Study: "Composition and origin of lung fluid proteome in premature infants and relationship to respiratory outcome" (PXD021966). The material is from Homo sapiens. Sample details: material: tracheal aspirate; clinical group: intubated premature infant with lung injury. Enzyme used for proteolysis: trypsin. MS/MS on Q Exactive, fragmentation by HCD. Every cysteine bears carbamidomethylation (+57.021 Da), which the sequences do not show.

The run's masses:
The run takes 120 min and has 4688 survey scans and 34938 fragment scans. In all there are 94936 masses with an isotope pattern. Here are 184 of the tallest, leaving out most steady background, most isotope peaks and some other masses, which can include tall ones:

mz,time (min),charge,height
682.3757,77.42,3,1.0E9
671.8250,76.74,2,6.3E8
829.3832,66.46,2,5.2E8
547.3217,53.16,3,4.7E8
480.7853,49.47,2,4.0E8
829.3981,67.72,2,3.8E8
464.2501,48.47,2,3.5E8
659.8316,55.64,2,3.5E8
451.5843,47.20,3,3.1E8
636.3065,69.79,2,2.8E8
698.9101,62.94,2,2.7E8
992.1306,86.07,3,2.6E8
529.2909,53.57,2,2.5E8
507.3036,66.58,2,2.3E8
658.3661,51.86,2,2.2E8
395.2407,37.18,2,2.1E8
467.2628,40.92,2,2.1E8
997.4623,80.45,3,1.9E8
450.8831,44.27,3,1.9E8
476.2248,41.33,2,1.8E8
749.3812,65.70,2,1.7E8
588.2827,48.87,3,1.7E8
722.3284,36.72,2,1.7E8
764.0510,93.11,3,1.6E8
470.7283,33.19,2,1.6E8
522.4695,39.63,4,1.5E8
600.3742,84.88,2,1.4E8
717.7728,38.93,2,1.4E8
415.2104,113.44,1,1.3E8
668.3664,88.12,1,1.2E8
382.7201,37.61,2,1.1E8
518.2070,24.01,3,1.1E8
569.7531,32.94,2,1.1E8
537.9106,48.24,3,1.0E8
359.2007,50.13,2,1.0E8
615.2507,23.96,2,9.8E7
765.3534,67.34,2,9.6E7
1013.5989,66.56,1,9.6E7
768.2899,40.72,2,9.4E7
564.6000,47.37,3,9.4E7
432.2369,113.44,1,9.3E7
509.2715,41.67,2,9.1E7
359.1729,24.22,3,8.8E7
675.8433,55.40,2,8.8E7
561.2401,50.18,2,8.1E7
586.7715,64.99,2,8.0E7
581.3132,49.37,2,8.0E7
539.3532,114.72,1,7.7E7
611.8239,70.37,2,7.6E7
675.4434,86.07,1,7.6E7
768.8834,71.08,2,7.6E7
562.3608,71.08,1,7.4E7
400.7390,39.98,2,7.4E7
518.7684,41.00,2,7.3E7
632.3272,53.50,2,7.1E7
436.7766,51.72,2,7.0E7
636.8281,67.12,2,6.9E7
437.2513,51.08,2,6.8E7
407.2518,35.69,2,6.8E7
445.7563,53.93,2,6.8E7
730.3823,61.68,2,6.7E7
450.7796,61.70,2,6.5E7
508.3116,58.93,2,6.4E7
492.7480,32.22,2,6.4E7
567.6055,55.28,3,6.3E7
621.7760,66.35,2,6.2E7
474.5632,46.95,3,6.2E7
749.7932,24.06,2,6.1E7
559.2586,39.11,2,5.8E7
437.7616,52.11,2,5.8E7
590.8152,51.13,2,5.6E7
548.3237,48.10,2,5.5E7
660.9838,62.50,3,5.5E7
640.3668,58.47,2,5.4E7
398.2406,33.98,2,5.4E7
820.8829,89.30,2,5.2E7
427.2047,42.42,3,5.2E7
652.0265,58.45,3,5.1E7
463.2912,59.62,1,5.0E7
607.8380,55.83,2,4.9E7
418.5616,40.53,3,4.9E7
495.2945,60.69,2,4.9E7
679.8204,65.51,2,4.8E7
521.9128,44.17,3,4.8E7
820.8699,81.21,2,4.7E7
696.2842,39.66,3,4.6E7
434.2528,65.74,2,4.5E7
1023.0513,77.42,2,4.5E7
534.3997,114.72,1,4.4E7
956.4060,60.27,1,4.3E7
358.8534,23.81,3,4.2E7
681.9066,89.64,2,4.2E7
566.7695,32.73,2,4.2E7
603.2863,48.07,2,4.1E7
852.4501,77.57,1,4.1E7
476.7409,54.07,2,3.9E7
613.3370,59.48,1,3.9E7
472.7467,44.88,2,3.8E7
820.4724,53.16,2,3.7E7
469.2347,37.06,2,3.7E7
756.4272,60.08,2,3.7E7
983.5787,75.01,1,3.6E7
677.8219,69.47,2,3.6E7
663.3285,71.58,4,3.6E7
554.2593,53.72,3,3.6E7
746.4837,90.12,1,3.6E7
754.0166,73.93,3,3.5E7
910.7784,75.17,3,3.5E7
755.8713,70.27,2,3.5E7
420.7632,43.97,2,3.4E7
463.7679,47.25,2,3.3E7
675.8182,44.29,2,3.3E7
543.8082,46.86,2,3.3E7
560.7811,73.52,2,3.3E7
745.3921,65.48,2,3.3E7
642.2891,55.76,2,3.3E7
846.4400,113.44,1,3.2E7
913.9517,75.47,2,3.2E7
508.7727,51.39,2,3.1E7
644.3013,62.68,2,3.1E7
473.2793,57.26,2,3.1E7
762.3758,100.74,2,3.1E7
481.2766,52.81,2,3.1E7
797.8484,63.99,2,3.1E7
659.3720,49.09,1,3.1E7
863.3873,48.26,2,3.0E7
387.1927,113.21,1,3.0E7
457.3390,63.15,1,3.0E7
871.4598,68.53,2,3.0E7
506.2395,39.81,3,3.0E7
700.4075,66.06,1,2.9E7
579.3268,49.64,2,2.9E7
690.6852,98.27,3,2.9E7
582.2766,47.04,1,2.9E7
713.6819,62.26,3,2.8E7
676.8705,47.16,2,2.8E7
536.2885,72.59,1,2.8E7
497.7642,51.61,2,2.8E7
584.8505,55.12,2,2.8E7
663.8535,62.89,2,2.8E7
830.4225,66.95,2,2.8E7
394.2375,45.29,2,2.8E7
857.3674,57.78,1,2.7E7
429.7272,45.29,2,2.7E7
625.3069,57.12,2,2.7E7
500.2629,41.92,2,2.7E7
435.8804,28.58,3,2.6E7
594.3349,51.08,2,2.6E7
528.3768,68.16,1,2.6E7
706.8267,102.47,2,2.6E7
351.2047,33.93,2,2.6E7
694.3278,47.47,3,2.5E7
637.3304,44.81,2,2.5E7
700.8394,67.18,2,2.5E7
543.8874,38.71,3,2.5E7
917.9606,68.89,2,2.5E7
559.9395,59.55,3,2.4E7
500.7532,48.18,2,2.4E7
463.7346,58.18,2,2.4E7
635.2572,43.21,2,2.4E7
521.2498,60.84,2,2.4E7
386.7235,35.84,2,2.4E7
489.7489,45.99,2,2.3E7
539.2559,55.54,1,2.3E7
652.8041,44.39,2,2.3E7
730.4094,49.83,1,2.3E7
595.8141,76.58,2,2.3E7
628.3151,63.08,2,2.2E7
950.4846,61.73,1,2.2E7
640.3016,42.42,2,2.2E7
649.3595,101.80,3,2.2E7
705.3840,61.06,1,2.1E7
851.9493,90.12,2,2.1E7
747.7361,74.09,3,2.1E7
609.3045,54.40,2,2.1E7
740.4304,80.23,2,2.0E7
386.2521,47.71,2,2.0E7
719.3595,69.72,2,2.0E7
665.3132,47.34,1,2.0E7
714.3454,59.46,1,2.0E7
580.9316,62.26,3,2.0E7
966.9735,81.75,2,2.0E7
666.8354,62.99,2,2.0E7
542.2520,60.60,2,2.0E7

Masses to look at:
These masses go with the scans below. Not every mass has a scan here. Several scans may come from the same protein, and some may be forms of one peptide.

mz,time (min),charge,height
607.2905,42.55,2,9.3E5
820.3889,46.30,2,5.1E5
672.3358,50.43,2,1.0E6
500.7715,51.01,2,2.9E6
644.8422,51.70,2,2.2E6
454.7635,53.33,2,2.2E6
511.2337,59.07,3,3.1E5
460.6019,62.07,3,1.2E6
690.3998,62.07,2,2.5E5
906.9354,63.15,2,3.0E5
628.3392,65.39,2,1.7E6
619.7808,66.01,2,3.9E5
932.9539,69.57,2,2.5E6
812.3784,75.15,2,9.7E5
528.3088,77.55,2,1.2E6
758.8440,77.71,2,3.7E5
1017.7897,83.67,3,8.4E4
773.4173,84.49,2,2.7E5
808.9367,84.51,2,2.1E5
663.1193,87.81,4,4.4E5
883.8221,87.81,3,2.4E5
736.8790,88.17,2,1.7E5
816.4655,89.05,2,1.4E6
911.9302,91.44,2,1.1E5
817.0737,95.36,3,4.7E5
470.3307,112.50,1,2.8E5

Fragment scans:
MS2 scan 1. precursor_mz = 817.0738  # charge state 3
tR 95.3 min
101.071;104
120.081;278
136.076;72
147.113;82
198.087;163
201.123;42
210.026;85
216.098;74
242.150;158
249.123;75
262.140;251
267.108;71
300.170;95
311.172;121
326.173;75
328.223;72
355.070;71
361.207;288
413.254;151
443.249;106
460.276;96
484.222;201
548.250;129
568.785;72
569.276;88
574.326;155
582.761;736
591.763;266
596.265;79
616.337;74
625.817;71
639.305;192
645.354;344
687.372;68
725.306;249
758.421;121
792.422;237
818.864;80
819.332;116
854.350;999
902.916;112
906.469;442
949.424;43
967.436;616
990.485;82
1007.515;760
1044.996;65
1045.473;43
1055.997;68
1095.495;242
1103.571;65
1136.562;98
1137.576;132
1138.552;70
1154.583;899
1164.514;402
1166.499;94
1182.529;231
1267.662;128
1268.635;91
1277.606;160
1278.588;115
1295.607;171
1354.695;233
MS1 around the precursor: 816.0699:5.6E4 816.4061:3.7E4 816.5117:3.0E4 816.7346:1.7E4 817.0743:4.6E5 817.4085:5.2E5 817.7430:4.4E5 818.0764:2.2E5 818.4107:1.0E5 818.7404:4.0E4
Matched peaks:
147.113: y1
262.140: y2
361.207: y3
460.276: y4
645.354: y6
792.422: y7
906.469: y8
1007.515: y9
1154.583: y10
1267.662: y11
1354.695: y12
267.108: b2
596.265: b5
725.306: b6
854.350: b7
967.436: b8
484.222: b8²⁺
1095.495: b9
548.250: b9²⁺
1182.529: b10
591.763: b10²⁺
1295.607: b11
902.916: b15²⁺
1044.996: b18²⁺
443.249: y4-NH3
990.485: y9-NH3
1136.562: y10-H2O
568.785: y10-H2O²⁺
569.276: y10-NH3²⁺
625.817: y11-NH3²⁺
949.424: b8-H2O
1164.514: b10-H2O
582.761: b10-H2O²⁺
1277.606: b11-H2O
1278.588: b11-NH3
639.305: b11-H2O²⁺
198.087: internal QS-H2O
201.123: internal SL
216.098: internal QS
242.150: internal LQ
249.123: internal FT
101.071: imm. Q
120.081: imm. F
Best hit: HELTDEELQSLFTNFANVVDK (0.99)

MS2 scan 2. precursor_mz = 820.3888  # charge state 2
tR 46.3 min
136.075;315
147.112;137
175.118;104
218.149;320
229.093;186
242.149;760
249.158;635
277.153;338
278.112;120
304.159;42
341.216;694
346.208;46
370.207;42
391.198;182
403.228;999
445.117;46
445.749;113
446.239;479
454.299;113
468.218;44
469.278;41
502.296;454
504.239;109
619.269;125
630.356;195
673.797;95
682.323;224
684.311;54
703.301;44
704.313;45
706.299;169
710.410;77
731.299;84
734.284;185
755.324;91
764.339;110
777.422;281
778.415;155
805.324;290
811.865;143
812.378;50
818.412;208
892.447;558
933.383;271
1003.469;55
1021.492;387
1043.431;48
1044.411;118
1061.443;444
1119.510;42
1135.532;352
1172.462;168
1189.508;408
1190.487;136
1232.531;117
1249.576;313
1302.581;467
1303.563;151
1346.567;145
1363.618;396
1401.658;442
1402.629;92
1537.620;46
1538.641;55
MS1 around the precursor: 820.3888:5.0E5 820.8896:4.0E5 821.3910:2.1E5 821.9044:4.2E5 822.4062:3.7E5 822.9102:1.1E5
Matched peaks:
147.112: y1
218.149: y2
346.208: y3
403.228: y4
502.296: y5
630.356: y6
777.422: y7
892.447: y8
1021.492: y9
1135.532: y10
1249.576: y11
1363.618: y12
277.153: b2
391.198: b3
673.797: y12-NH3²⁺
755.324: y13-NH3²⁺
731.299: b6-NH3
249.158: a2
811.865: prec-NH3²⁺
229.093: internal NN
278.112: internal YN
136.075: imm. Y
Best hit: IYNNNEDFQVGQAK (0.99)

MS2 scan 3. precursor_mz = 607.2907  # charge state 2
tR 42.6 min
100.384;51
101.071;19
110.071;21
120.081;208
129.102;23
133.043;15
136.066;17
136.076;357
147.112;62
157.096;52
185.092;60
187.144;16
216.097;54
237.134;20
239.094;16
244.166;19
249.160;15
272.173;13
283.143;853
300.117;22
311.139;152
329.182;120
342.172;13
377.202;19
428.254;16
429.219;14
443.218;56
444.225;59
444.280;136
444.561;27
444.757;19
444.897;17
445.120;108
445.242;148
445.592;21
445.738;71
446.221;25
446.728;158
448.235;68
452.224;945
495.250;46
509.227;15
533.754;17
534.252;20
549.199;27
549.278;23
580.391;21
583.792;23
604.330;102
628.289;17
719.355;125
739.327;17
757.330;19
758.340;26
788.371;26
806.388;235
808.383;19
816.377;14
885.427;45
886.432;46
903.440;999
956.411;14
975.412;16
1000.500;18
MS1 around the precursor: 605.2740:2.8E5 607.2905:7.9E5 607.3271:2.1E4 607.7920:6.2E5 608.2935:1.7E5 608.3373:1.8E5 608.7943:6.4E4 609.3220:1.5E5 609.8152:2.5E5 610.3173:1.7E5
Matched peaks:
147.112: y1
377.202: y3
448.235: y4
604.330: y6
719.355: y7
806.388: y8
903.440: y9
452.224: y9²⁺
533.754: y10²⁺
311.139: b2
129.102: y1-H2O
788.371: y8-H2O
885.427: y9-H2O
443.218: y9-H2O²⁺
283.143: a2
157.096: internal GV
185.092: internal PS
300.117: internal PSD
329.182: internal GVAT
120.081: imm. F
136.076: imm. Y
534.252: y10²⁺ M+1
886.432: y9-H2O M+1
Best hit: FYPSDGVATEK (0.99)

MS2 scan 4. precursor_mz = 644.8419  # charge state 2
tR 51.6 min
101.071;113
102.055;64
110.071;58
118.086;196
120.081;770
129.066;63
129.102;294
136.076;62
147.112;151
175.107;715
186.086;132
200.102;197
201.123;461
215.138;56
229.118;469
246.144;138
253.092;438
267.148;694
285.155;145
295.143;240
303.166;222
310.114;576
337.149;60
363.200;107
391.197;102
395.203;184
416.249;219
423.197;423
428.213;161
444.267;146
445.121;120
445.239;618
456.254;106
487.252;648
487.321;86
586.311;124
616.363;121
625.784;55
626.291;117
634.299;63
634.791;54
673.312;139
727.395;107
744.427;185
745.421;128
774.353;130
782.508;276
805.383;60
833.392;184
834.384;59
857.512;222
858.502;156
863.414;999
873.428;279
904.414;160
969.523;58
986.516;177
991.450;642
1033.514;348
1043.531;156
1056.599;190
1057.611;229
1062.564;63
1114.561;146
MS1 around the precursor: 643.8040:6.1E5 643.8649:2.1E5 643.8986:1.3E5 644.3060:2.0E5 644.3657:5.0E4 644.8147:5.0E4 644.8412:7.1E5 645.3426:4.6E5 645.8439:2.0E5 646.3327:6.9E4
Matched peaks:
118.086: y1
175.107: y2
246.144: y3
303.166: y4
416.249: y5
616.363: y7
673.312: b6
774.353: b7
873.428: b8
986.516: b9
1043.531: b10
1114.561: b11
285.155: y4-H2O
428.213: b8-H2O²⁺
101.071: imm. Q
Best hit: SKDDQVTVIGAGV (0.99)

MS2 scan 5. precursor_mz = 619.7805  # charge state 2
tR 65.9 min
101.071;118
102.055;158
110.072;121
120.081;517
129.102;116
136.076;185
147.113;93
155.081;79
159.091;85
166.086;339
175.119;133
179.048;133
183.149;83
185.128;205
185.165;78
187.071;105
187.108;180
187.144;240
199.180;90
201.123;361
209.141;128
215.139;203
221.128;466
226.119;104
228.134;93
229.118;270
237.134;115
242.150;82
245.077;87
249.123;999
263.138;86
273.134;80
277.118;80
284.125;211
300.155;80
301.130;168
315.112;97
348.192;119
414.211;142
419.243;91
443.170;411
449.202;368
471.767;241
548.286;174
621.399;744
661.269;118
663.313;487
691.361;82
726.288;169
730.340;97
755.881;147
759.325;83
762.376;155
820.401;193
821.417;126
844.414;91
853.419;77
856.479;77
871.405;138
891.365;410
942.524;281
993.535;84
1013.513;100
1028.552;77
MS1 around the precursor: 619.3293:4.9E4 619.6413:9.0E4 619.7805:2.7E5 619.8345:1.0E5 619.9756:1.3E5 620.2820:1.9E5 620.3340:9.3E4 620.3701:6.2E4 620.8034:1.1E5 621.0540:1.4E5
Matched peaks:
166.086: y1
449.202: y4
891.365: y8
249.123: b2
348.192: b3
277.118: y2-H2O
221.128: a2
284.125: internal PGE
315.112: internal PGC
443.170: internal PGCQ
101.071: imm. Q
102.055: imm. E
120.081: imm. F
Best hit: TFVPGCQPGEF (0.60)

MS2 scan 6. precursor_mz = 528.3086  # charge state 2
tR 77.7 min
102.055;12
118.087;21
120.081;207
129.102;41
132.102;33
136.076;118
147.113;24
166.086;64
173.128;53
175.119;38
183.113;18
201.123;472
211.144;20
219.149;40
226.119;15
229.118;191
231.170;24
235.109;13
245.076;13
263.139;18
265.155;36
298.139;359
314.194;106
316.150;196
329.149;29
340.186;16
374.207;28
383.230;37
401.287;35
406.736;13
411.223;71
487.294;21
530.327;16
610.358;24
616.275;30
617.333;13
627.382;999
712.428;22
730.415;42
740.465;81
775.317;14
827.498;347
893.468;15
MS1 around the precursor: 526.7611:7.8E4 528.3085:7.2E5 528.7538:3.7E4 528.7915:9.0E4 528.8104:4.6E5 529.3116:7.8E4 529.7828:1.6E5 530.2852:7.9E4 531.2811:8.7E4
Matched peaks:
175.119: y1
401.287: y3
530.327: y4
627.382: y5
314.194: y5²⁺
740.465: y6
827.498: y7
229.118: b2
316.150: b3
610.358: y5-NH3
298.139: b3-H2O
411.223: b4-H2O
201.123: a2
211.144: internal IP
340.186: internal IPE
102.055: imm. E
Best hit: DLSIPELLR (0.99)

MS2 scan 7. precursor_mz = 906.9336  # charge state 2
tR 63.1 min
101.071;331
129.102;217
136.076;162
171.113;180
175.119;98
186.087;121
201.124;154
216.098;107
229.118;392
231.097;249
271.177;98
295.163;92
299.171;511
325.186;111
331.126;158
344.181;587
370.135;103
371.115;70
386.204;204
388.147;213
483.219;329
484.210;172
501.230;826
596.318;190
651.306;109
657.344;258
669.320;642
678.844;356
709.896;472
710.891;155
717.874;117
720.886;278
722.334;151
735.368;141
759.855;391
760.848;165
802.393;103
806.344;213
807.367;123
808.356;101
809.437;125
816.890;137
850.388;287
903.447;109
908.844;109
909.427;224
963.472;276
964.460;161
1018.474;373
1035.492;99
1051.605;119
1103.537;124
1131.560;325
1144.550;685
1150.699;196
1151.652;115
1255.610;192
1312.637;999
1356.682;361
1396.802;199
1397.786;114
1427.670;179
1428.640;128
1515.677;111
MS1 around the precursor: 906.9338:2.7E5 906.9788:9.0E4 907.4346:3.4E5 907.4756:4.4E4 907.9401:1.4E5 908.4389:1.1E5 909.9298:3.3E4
Matched peaks:
295.163: y2
806.344: y6
1144.550: y9
1312.637: y11
1427.670: y12
850.388: y15²⁺
171.113: b2
299.171: b3
386.204: b4
501.230: b5
669.320: b7
759.855: b14²⁺
483.219: b5-H2O
651.306: b7-H2O
1255.610: b12-NH3
271.177: a3
186.087: internal GQ
201.124: internal DI-CO
216.098: internal QS
229.118: internal DI
331.126: internal QSD
388.147: internal GQSD
101.071: imm. Q
136.076: imm. Y
Best hit: LGQSDPAPLQHQMDIY (0.99)

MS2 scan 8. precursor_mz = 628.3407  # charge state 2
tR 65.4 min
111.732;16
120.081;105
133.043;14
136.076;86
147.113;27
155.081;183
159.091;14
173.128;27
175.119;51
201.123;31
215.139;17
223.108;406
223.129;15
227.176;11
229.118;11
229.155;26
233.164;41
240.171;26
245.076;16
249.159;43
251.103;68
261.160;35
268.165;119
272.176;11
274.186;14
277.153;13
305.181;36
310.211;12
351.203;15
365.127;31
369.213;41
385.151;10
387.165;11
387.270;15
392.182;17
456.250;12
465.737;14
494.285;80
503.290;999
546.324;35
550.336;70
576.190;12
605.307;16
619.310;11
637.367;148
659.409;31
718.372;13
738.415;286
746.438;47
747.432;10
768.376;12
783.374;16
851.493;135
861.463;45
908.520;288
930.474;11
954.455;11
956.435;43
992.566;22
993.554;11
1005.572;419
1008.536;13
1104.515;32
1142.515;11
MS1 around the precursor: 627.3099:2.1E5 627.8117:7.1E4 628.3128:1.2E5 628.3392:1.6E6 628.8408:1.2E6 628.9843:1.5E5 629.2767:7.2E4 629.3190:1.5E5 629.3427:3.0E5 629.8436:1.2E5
Matched peaks:
175.119: y1
274.186: y2
387.270: y3
550.336: y4
637.367: y5
738.415: y6
851.493: y7
908.520: y8
1005.572: y9
503.290: y9²⁺
251.103: b2
619.310: b6
494.285: y9-H2O²⁺
387.165: b4-H2O
223.108: a2
155.081: internal PG
215.139: internal LT
249.159: internal YL-CO
268.165: internal PGL
277.153: internal YL
369.213: internal PGLT
136.076: imm. Y
Best hit: SYPGLTSYLVR (0.99)
Likely co-fragmented peptide: EDFDSLLQSAK (2+), giving y1 147.113, b2 245.076, y3 305.181, y5 546.324, y6 659.409, y7 746.438, y8 861.463, y9 1008.536

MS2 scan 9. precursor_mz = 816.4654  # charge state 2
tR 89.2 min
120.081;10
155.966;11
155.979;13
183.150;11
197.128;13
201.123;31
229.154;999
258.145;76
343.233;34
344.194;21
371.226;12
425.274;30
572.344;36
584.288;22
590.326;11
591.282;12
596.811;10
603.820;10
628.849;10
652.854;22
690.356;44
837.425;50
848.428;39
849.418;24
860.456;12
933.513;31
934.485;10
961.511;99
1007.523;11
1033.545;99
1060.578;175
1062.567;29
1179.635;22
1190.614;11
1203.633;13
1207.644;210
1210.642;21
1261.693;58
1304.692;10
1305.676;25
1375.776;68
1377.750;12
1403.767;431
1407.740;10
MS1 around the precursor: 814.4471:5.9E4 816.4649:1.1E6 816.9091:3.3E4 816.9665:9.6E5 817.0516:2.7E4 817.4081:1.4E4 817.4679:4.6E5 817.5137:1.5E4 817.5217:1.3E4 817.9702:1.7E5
Matched peaks:
229.154: y2
425.274: y4
572.344: y5
1261.693: y11
201.123: b2
258.145: b3
371.226: b4
848.428: b8
961.511: b9
1060.578: b10
1207.644: b11
1304.692: b12
652.854: b12²⁺
1403.767: b13
1190.614: b11-NH3
343.233: a4
933.513: a9
1375.776: a13
197.128: internal PV
344.194: internal VFP
690.356: internal PENHIV
120.081: imm. F
Best hit: SLGLPENHIVFPVPI (0.99)

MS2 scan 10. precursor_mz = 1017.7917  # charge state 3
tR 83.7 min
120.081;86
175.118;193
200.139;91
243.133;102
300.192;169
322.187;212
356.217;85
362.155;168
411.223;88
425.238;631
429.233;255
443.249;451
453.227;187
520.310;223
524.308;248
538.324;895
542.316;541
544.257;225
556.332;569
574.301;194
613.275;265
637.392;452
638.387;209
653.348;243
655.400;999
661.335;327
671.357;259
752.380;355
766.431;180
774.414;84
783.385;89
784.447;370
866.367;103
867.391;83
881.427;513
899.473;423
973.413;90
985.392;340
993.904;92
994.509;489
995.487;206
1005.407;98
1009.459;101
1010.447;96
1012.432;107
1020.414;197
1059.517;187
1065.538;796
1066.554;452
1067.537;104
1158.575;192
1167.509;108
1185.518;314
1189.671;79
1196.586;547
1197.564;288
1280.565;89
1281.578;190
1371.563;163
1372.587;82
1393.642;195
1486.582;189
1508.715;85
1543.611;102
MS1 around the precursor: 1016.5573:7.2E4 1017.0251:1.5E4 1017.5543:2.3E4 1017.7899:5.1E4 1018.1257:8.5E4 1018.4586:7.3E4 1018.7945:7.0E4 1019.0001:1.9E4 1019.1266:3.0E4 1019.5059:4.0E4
Matched peaks:
175.118: y1
322.187: y2
453.227: y3
752.380: y6
881.427: y7
994.509: y8
1065.538: y9
1196.586: y10
1508.715: y13
783.385: y14²⁺
985.392: b9
1185.518: b11
1371.563: b13
1486.582: b14
1543.611: b15
993.904: b19²⁺
1393.642: y12-H2O
1167.509: b11-H2O
1020.414: b20-H2O²⁺
200.139: a2
300.192: internal VSI
120.081: imm. F
Best hit: NLCGSHCGVSIGEDGPSQMALEDLAMFR (0.90)

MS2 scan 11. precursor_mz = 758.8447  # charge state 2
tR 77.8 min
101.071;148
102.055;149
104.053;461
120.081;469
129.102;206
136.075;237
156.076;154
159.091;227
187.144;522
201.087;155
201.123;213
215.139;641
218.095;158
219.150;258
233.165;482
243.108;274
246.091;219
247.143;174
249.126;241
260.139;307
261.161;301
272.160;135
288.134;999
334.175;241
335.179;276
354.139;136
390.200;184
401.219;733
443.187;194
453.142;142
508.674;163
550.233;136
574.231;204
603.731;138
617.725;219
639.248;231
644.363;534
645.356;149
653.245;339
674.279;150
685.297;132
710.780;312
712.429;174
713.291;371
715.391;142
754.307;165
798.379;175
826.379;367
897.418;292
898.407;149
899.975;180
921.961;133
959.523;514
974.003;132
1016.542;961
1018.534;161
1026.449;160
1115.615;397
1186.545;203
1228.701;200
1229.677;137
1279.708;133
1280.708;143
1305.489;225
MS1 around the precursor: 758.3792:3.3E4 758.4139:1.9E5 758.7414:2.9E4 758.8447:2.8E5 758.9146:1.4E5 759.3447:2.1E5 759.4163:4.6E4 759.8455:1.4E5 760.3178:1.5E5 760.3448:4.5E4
Matched peaks:
249.126: y2
261.161: b2
390.200: b3
550.233: b4
713.291: b5
826.379: b6
897.418: b7
1026.449: b8
674.279: y6-NH3
233.165: a2
685.297: a5
798.379: a6
443.187: internal AEQN
453.142: internal ECY
101.071: imm. Q
102.055: imm. E
104.053: imm. M
120.081: imm. F
136.075: imm. Y
Best hit: FIECYIAEQNMV (0.99)

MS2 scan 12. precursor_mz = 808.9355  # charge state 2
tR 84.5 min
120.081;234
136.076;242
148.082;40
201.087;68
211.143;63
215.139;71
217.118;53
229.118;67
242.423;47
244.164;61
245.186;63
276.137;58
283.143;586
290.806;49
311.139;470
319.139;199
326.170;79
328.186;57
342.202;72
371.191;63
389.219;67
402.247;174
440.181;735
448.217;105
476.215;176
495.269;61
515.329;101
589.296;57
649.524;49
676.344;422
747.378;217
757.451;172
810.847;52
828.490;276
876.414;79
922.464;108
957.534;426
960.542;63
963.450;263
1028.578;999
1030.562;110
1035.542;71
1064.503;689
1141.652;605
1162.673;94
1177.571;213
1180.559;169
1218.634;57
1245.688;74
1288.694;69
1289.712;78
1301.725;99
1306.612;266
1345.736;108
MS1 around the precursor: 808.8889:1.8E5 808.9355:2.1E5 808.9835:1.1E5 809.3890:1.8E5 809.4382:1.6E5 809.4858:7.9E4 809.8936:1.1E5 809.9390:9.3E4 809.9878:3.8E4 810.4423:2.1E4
Matched peaks:
402.247: y3
515.329: y4
757.451: y6
828.490: y7
957.534: y8
1028.578: y9
1141.652: y10
1345.736: y12
201.087: b2
476.215: b5
589.296: b6
311.139: b4-H2O
448.217: a5
389.219: internal AGFL
120.081: imm. F
Best hit: AEAGFLAEAELLNLR (0.99)

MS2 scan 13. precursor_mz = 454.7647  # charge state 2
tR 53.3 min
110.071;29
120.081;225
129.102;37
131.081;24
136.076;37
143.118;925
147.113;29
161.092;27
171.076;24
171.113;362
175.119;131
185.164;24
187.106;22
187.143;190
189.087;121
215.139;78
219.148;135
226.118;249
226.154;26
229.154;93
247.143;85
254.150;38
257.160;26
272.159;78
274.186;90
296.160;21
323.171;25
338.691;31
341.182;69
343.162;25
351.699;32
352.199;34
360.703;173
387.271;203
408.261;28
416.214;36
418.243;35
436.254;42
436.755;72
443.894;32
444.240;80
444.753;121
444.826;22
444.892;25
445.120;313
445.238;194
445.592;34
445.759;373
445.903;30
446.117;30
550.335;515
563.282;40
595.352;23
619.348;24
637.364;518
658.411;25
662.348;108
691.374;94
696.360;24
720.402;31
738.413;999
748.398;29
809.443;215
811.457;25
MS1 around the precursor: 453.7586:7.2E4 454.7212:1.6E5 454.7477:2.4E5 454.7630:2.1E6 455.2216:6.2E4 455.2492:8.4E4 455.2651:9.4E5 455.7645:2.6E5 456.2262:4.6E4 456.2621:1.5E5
Against scan 8, the neutral mass is about 347.15 Da lighter. Shared peaks include scan 8's y1, y2, y3, y4, y5 and y6. Shifted by that mass: that scan's b6 to 272.159 (b3 here).
Matched peaks:
175.119: y1
274.186: y2
387.271: y3
550.335: y4
637.364: y5
738.413: y6
171.113: b2
272.159: b3
257.160: y2-NH3
720.402: y6-H2O
360.703: y6-H2O²⁺
254.150: b3-H2O
341.182: b4-H2O
143.118: a2
445.759: prec-H2O²⁺
161.092: internal TS-CO
171.076: internal TS-H2O
187.143: internal LT-CO
189.087: internal TS
215.139: internal LT
136.076: imm. Y
Best hit: GLTSYLVR (0.99)

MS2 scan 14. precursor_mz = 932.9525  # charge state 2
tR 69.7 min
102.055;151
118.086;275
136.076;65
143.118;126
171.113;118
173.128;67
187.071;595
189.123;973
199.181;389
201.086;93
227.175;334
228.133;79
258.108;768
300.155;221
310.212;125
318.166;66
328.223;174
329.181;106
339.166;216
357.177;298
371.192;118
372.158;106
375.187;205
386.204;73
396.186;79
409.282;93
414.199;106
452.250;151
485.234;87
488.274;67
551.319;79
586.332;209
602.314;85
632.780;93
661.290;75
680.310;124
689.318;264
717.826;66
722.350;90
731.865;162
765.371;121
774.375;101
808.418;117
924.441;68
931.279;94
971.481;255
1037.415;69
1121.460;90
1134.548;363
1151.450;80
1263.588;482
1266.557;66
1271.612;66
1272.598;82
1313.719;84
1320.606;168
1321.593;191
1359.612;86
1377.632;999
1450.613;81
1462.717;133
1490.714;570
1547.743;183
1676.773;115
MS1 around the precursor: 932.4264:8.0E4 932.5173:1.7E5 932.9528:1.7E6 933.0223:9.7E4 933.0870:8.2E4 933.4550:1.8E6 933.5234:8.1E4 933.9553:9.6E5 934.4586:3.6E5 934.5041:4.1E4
Matched peaks:
118.086: y1
189.123: y2
318.166: y3
375.187: y4
488.274: y5
602.314: y7
227.175: b2
328.223: b3
808.418: b7
971.481: b8
1134.548: b9
1263.588: b10
1320.606: b11
1377.632: b12
689.318: b12²⁺
1490.714: b13
1547.743: b14
774.375: b14²⁺
1676.773: b15
171.113: y2-H2O
300.155: y3-H2O
357.177: y4-H2O
310.212: b3-H2O
409.282: b4-H2O
1359.612: b12-H2O
680.310: b12-H2O²⁺
765.371: b14-H2O²⁺
199.181: a2
1462.717: a13
924.441: prec-NH3²⁺
187.071: internal EG
201.086: internal EA
228.133: internal GGI
258.108: internal GEA
371.192: internal IGEA
102.055: imm. E
136.076: imm. Y
Best hit: ILTVEDHYYEGGIGEAV (0.99)

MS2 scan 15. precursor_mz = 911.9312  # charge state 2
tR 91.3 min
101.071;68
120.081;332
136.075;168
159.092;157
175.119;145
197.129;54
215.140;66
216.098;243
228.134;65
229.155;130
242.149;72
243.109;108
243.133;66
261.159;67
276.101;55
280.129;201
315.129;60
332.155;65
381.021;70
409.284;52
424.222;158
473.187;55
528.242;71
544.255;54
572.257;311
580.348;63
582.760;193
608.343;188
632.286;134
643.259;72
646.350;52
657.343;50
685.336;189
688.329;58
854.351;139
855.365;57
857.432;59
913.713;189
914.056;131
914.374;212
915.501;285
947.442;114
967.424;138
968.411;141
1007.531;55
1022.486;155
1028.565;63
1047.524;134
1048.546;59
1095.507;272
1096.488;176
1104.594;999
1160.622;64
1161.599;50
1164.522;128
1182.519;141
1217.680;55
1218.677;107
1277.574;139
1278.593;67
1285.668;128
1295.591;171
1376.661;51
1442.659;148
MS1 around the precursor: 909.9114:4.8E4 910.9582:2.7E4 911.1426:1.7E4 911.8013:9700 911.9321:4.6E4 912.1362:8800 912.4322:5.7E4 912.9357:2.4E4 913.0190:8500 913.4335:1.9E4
Against scan 1, this peptide measures about 626.35 Da lighter. The peaks in common include that scan's b7, b8, b9, b10 and b11. Moved by the same mass: that scan's y10 to 528.242 (y4 here).
Matched peaks:
280.129: y2
528.242: y4
854.351: b7
967.424: b8
1095.507: b9
1182.519: b10
1295.591: b11
1442.659: b12
1164.522: b10-H2O
582.760: b10-H2O²⁺
1277.574: b11-H2O
1278.593: b11-NH3
101.071: imm. Q
120.081: imm. F
Best hit: HELTDEELQSLFTNF (0.99)

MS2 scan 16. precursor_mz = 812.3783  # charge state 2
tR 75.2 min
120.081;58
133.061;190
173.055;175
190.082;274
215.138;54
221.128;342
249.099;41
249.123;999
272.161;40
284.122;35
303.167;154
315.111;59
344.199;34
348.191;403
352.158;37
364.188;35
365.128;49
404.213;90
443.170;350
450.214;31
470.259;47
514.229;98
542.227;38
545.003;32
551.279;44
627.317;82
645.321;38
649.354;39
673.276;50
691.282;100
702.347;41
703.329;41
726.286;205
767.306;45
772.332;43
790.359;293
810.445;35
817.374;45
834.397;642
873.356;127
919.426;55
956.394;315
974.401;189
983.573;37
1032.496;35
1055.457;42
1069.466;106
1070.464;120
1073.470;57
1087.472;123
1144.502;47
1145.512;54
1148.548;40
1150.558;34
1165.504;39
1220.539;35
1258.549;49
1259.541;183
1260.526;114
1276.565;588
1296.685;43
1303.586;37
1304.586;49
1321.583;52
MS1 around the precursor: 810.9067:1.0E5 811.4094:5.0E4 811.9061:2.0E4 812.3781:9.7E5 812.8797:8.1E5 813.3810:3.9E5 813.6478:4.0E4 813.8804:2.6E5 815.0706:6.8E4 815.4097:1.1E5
Matched peaks:
133.061: y1
190.082: y2
303.167: y3
404.213: y4
551.279: y5
834.397: y8
1276.565: y12
249.123: b2
348.191: b3
790.359: b7
1073.470: b10
1220.539: b11
1321.583: b12
173.055: y2-NH3
817.374: y8-NH3
1258.549: y12-H2O
1259.541: y12-NH3
1055.457: b10-H2O
1303.586: b12-H2O
221.128: a2
215.138: internal TL
272.161: internal TLG
284.122: internal PGE
315.111: internal PGC
344.199: internal FVP
443.170: internal PGCQ
645.321: internal PGEFTL
120.081: imm. F
1304.586: b12-H2O M+1
Best hit: TFVPGCQPGEFTLGN (0.99)

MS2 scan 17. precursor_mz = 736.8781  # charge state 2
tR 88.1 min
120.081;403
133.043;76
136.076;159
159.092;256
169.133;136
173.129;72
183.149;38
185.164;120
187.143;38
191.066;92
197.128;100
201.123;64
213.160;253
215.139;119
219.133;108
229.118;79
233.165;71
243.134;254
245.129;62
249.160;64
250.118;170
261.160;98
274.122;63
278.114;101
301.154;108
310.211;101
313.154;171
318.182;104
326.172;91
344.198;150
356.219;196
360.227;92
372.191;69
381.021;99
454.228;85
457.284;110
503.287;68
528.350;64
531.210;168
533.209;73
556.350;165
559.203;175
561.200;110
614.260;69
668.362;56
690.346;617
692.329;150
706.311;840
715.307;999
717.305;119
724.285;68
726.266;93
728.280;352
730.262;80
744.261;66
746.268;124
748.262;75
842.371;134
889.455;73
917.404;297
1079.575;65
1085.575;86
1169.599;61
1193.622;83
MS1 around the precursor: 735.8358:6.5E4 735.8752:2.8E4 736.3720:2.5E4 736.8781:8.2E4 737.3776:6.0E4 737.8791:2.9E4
Matched peaks:
191.066: y2
917.404: y8
213.160: b2
360.227: b3
457.284: b4
556.350: b5
1169.599: b10
185.164: a2
120.081: imm. F
133.043: imm. C(cam)
Best hit: IVFPVPIDQCIDG (0.80)

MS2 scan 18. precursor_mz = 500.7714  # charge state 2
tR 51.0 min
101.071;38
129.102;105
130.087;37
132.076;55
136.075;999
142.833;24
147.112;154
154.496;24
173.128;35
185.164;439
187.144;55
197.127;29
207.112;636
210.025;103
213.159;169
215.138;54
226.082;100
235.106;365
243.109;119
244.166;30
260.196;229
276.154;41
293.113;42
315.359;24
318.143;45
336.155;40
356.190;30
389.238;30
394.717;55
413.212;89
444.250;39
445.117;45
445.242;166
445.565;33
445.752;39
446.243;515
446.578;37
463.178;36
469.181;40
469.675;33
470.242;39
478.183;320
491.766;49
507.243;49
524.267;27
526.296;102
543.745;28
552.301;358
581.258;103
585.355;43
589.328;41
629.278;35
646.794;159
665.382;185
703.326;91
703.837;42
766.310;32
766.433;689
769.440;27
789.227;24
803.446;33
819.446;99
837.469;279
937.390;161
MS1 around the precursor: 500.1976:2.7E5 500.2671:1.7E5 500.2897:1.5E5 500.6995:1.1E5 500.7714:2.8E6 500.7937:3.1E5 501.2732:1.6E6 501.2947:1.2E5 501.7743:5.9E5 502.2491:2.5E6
Matched peaks:
147.112: y1
260.196: y2
389.238: y3
552.301: y4
665.382: y5
766.433: y6
837.469: y7
235.106: b2
336.155: b3
129.102: y1-H2O
130.087: y1-NH3
318.143: b3-H2O
207.112: a2
491.766: prec-H2O²⁺
187.144: internal TI-CO
197.127: internal TI-H2O
215.138: internal TI
293.113: internal YE
507.243: internal TIYE
136.075: imm. Y
Best hit: YATIYELK (0.99)

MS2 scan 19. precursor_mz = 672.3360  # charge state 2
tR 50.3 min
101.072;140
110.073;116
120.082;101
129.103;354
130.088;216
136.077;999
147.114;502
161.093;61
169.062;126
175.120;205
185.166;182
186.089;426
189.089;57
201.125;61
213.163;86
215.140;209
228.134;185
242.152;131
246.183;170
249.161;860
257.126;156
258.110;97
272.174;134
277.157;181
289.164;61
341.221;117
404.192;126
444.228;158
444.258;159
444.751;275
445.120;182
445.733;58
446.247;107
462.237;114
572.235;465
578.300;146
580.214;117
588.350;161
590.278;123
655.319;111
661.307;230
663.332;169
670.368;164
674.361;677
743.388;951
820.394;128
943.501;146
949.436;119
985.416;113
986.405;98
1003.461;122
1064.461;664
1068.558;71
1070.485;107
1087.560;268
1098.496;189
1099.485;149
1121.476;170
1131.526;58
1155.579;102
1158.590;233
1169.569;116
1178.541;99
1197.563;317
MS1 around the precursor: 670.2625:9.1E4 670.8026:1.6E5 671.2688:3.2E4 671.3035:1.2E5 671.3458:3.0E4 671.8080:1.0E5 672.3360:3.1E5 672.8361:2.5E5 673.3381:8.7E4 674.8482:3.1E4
Matched peaks:
175.120: y1
272.174: y2
743.388: y6
943.501: y8
1087.560: y10
1158.590: y11
186.089: b2
257.126: b3
1169.569: b12
169.062: b2-NH3
663.332: prec-H2O²⁺
101.072: imm. Q
Best hit: GQAGSSIPSTWPR (0.99)

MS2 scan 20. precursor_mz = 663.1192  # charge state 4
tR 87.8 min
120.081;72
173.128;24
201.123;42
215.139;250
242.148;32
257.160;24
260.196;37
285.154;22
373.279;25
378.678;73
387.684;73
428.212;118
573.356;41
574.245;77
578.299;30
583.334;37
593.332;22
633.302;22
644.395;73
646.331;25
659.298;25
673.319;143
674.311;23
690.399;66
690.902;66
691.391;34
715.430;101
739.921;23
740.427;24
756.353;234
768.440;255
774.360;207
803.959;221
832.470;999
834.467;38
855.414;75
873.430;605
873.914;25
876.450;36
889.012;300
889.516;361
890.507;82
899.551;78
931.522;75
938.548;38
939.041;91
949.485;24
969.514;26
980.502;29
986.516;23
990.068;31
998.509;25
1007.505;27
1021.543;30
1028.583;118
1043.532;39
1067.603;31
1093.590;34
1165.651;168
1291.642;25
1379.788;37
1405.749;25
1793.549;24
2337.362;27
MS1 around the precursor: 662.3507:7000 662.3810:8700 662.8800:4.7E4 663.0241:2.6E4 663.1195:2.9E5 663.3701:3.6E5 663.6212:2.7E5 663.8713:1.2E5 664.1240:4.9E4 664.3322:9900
Against scan 4, this peptide measures about 1360.78 Da heavier. The peaks in common include scan 4's b6, b7, b8, b9 and b10.
Matched peaks:
260.196: y2
373.279: y3
573.356: y5
644.395: y6
715.430: y7
899.551: y9
1028.583: y10
1165.651: y11
583.334: y11²⁺
1379.788: y13
690.399: y13²⁺
739.921: y14²⁺
768.440: y15²⁺
803.959: y16²⁺
832.470: y17²⁺
889.012: y18²⁺
938.548: y19²⁺
574.245: b5
673.319: b6
774.360: b7
387.684: b7²⁺
873.430: b8
986.516: b9
1043.532: b10
756.353: b7-H2O
378.678: b7-H2O²⁺
855.414: b8-H2O
428.212: b8-H2O²⁺
173.128: internal VT-CO
201.123: internal VT
215.139: internal TL
242.148: internal IGA
285.154: internal GAGV
690.902: y13²⁺ M+1
740.427: y14²⁺ M+1
889.516: y18²⁺ M+1
Best hit: SKDDQVTVIGAGVTLHEALAAAELLK (0.99)

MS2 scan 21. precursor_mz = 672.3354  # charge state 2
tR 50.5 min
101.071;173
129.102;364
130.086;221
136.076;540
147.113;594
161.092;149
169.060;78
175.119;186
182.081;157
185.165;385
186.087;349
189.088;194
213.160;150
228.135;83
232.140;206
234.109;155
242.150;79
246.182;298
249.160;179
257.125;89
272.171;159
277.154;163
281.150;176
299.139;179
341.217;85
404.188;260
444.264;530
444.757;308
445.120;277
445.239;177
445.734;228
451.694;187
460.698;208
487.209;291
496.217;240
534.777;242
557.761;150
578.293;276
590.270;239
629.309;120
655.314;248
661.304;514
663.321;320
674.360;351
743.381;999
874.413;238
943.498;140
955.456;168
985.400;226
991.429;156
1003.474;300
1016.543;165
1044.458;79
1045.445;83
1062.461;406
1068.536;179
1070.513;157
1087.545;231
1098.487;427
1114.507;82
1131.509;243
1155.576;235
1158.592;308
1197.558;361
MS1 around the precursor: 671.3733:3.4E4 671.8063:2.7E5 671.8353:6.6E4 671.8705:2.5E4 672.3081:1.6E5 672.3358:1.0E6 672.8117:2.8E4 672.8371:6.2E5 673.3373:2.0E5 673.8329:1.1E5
The same precursor as scan 19 and at about the same time. Recurring here: that scan's b2, b3, y1, y2, y6, y8, y10 and y11.
Matched peaks:
175.119: y1
272.171: y2
743.381: y6
943.498: y8
1087.545: y10
1158.592: y11
186.087: b2
257.125: b3
629.309: y5-NH3
1070.513: y10-NH3
169.060: b2-NH3
101.071: imm. Q
Best hit: GQAGSSIPSTWPR (0.99)

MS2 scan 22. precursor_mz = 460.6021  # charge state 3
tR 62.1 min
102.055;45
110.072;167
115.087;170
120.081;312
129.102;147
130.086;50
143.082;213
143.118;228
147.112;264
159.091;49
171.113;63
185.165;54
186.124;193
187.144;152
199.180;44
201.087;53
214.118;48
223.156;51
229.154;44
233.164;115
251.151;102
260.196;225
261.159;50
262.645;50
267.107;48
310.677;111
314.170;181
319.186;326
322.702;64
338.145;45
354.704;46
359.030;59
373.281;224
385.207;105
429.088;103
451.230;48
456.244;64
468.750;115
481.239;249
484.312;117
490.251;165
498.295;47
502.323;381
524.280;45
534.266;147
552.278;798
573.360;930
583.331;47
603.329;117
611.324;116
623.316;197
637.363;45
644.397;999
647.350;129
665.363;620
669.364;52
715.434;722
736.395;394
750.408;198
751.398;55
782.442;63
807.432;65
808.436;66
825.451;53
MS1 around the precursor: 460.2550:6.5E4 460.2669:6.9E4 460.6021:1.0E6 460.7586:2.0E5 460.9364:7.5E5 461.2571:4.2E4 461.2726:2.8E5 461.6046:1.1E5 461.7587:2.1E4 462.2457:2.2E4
Relative to scan 20, the neutral mass is about 1269.66 Da lighter. The peaks in common include scan 20's y2, y3, y5, y6, y7 and y11²⁺.
Matched peaks:
147.112: y1
260.196: y2
373.281: y3
187.144: y3²⁺
502.323: y4
573.360: y5
644.397: y6
322.702: y6²⁺
715.434: y7
583.331: y11²⁺
481.239: b4
552.278: b5
665.363: b6
736.395: b7
807.432: b8
129.102: y1-H2O
130.086: y1-NH3
484.312: y4-H2O
534.266: b5-H2O
647.350: b6-H2O
524.280: a5
637.363: a6
115.087: internal AA-CO
143.082: internal AA
201.087: internal EA
214.118: internal AAA
223.156: internal LH-CO
251.151: internal LH
267.107: internal HE
314.170: internal EAL
338.145: internal HEA
385.207: internal EALA
451.230: internal LHEA
102.055: imm. E
110.072: imm. H
808.436: b8 M+1
Best hit: TLHEALAAAELLK (0.99)

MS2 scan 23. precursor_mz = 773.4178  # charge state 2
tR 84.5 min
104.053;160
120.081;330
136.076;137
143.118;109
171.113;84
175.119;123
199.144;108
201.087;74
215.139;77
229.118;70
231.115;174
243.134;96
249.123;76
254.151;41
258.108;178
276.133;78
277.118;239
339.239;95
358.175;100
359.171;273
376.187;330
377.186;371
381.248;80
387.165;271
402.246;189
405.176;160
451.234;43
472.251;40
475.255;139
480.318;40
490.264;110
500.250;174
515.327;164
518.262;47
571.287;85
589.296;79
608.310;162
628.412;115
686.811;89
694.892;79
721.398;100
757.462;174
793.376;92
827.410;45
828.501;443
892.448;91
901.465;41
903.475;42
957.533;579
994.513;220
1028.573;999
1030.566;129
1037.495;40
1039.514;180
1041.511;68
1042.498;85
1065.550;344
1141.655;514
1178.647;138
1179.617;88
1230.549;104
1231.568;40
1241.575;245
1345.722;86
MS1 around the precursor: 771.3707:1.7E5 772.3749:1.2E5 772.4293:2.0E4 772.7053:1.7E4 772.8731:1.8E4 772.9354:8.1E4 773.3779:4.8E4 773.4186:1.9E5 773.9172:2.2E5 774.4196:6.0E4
Against scan 12, this peptide measures about 71.04 Da lighter. The two peak together, so the shorter may have broken off the longer in the ion source. Recurring here: that scan's y3, y4, y6, y7, y8, y9 and y10. Shifted by that mass: scan 12's b5 to 405.176 (b4 here), b6 to 518.262 (b5 here).
Matched peaks:
175.119: y1
402.246: y3
515.327: y4
628.412: y5
757.462: y6
828.501: y7
957.533: y8
1028.573: y9
1141.655: y10
201.087: b2
258.108: b3
405.176: b4
518.262: b5
589.296: b6
387.165: b4-H2O
500.250: b5-H2O
571.287: b6-H2O
490.264: a5
215.139: internal EL-CO
243.134: internal EL
276.133: internal AGF
120.081: imm. F
Best hit: EAGFLAEAELLNLR (0.99)

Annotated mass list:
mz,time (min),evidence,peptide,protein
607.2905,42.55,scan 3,FYPSDGVATEK,TKT
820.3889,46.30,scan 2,IYNNNEDFQVGQAK,TKT
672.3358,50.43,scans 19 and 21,GQAGSSIPSTWPR,PLD3
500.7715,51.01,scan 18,YATIYELK,LCN2
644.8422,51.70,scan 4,SKDDQVTVIGAGV,TKT
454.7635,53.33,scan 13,GLTSYLVR,LCN2
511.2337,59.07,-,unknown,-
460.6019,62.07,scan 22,TLHEALAAAELLK,TKT
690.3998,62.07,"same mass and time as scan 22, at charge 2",TLHEALAAAELLK,TKT
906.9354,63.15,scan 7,LGQSDPAPLQHQMDIY,TKT
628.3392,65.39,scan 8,SYPGLTSYLVR,LCN2
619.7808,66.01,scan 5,TFVPGCQPGEF (uncertain),"LCN2, if the peptide is right"
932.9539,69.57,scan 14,ILTVEDHYYEGGIGEAV,TKT
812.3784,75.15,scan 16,TFVPGCQPGEFTLGN,LCN2
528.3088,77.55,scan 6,DLSIPELLR,AFM
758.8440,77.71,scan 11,FIECYIAEQNMV,TKT
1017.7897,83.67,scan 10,NLCGSHCGVSIGEDGPSQMALEDLAMFR,TKT
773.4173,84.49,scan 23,EAGFLAEAELLNLR,TKT
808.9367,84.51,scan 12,AEAGFLAEAELLNLR,TKT
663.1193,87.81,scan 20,SKDDQVTVIGAGVTLHEALAAAELLK,TKT
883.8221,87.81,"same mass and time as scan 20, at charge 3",SKDDQVTVIGAGVTLHEALAAAELLK,TKT
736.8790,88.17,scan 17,IVFPVPIDQCIDG (uncertain),"LCN2, if the peptide is right"
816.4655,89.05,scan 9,SLGLPENHIVFPVPI,LCN2
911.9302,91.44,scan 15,HELTDEELQSLFTNF,AFM
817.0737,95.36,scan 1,HELTDEELQSLFTNFANVVDK,AFM
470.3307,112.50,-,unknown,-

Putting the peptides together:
- Scans 1, 6 and 15: 3 peptides of Afamin (AFM, P43652). These scans cover residues 364-372 and 559-579 of its 599 residues.
- Scans 2, 3, 4, 7, 10, 11, 12, 14, 20, 22 and 23: 11 peptides of Transketolase (TKT, P29401). These scans cover residues 87-101, 187-202, 359-370, 411-438, 446-456, 480-493, 498-523 and 556-572 of its 623 residues.
- Scans 8, 9, 13, 16 and 18: 5 peptides of Neutrophil gelatinase-associated lipocalin (LCN2, P80188). These scans cover residues 72-79, 102-116, 119-129 and 178-192 of its 198 residues. Scans 5 and 17 may belong here too.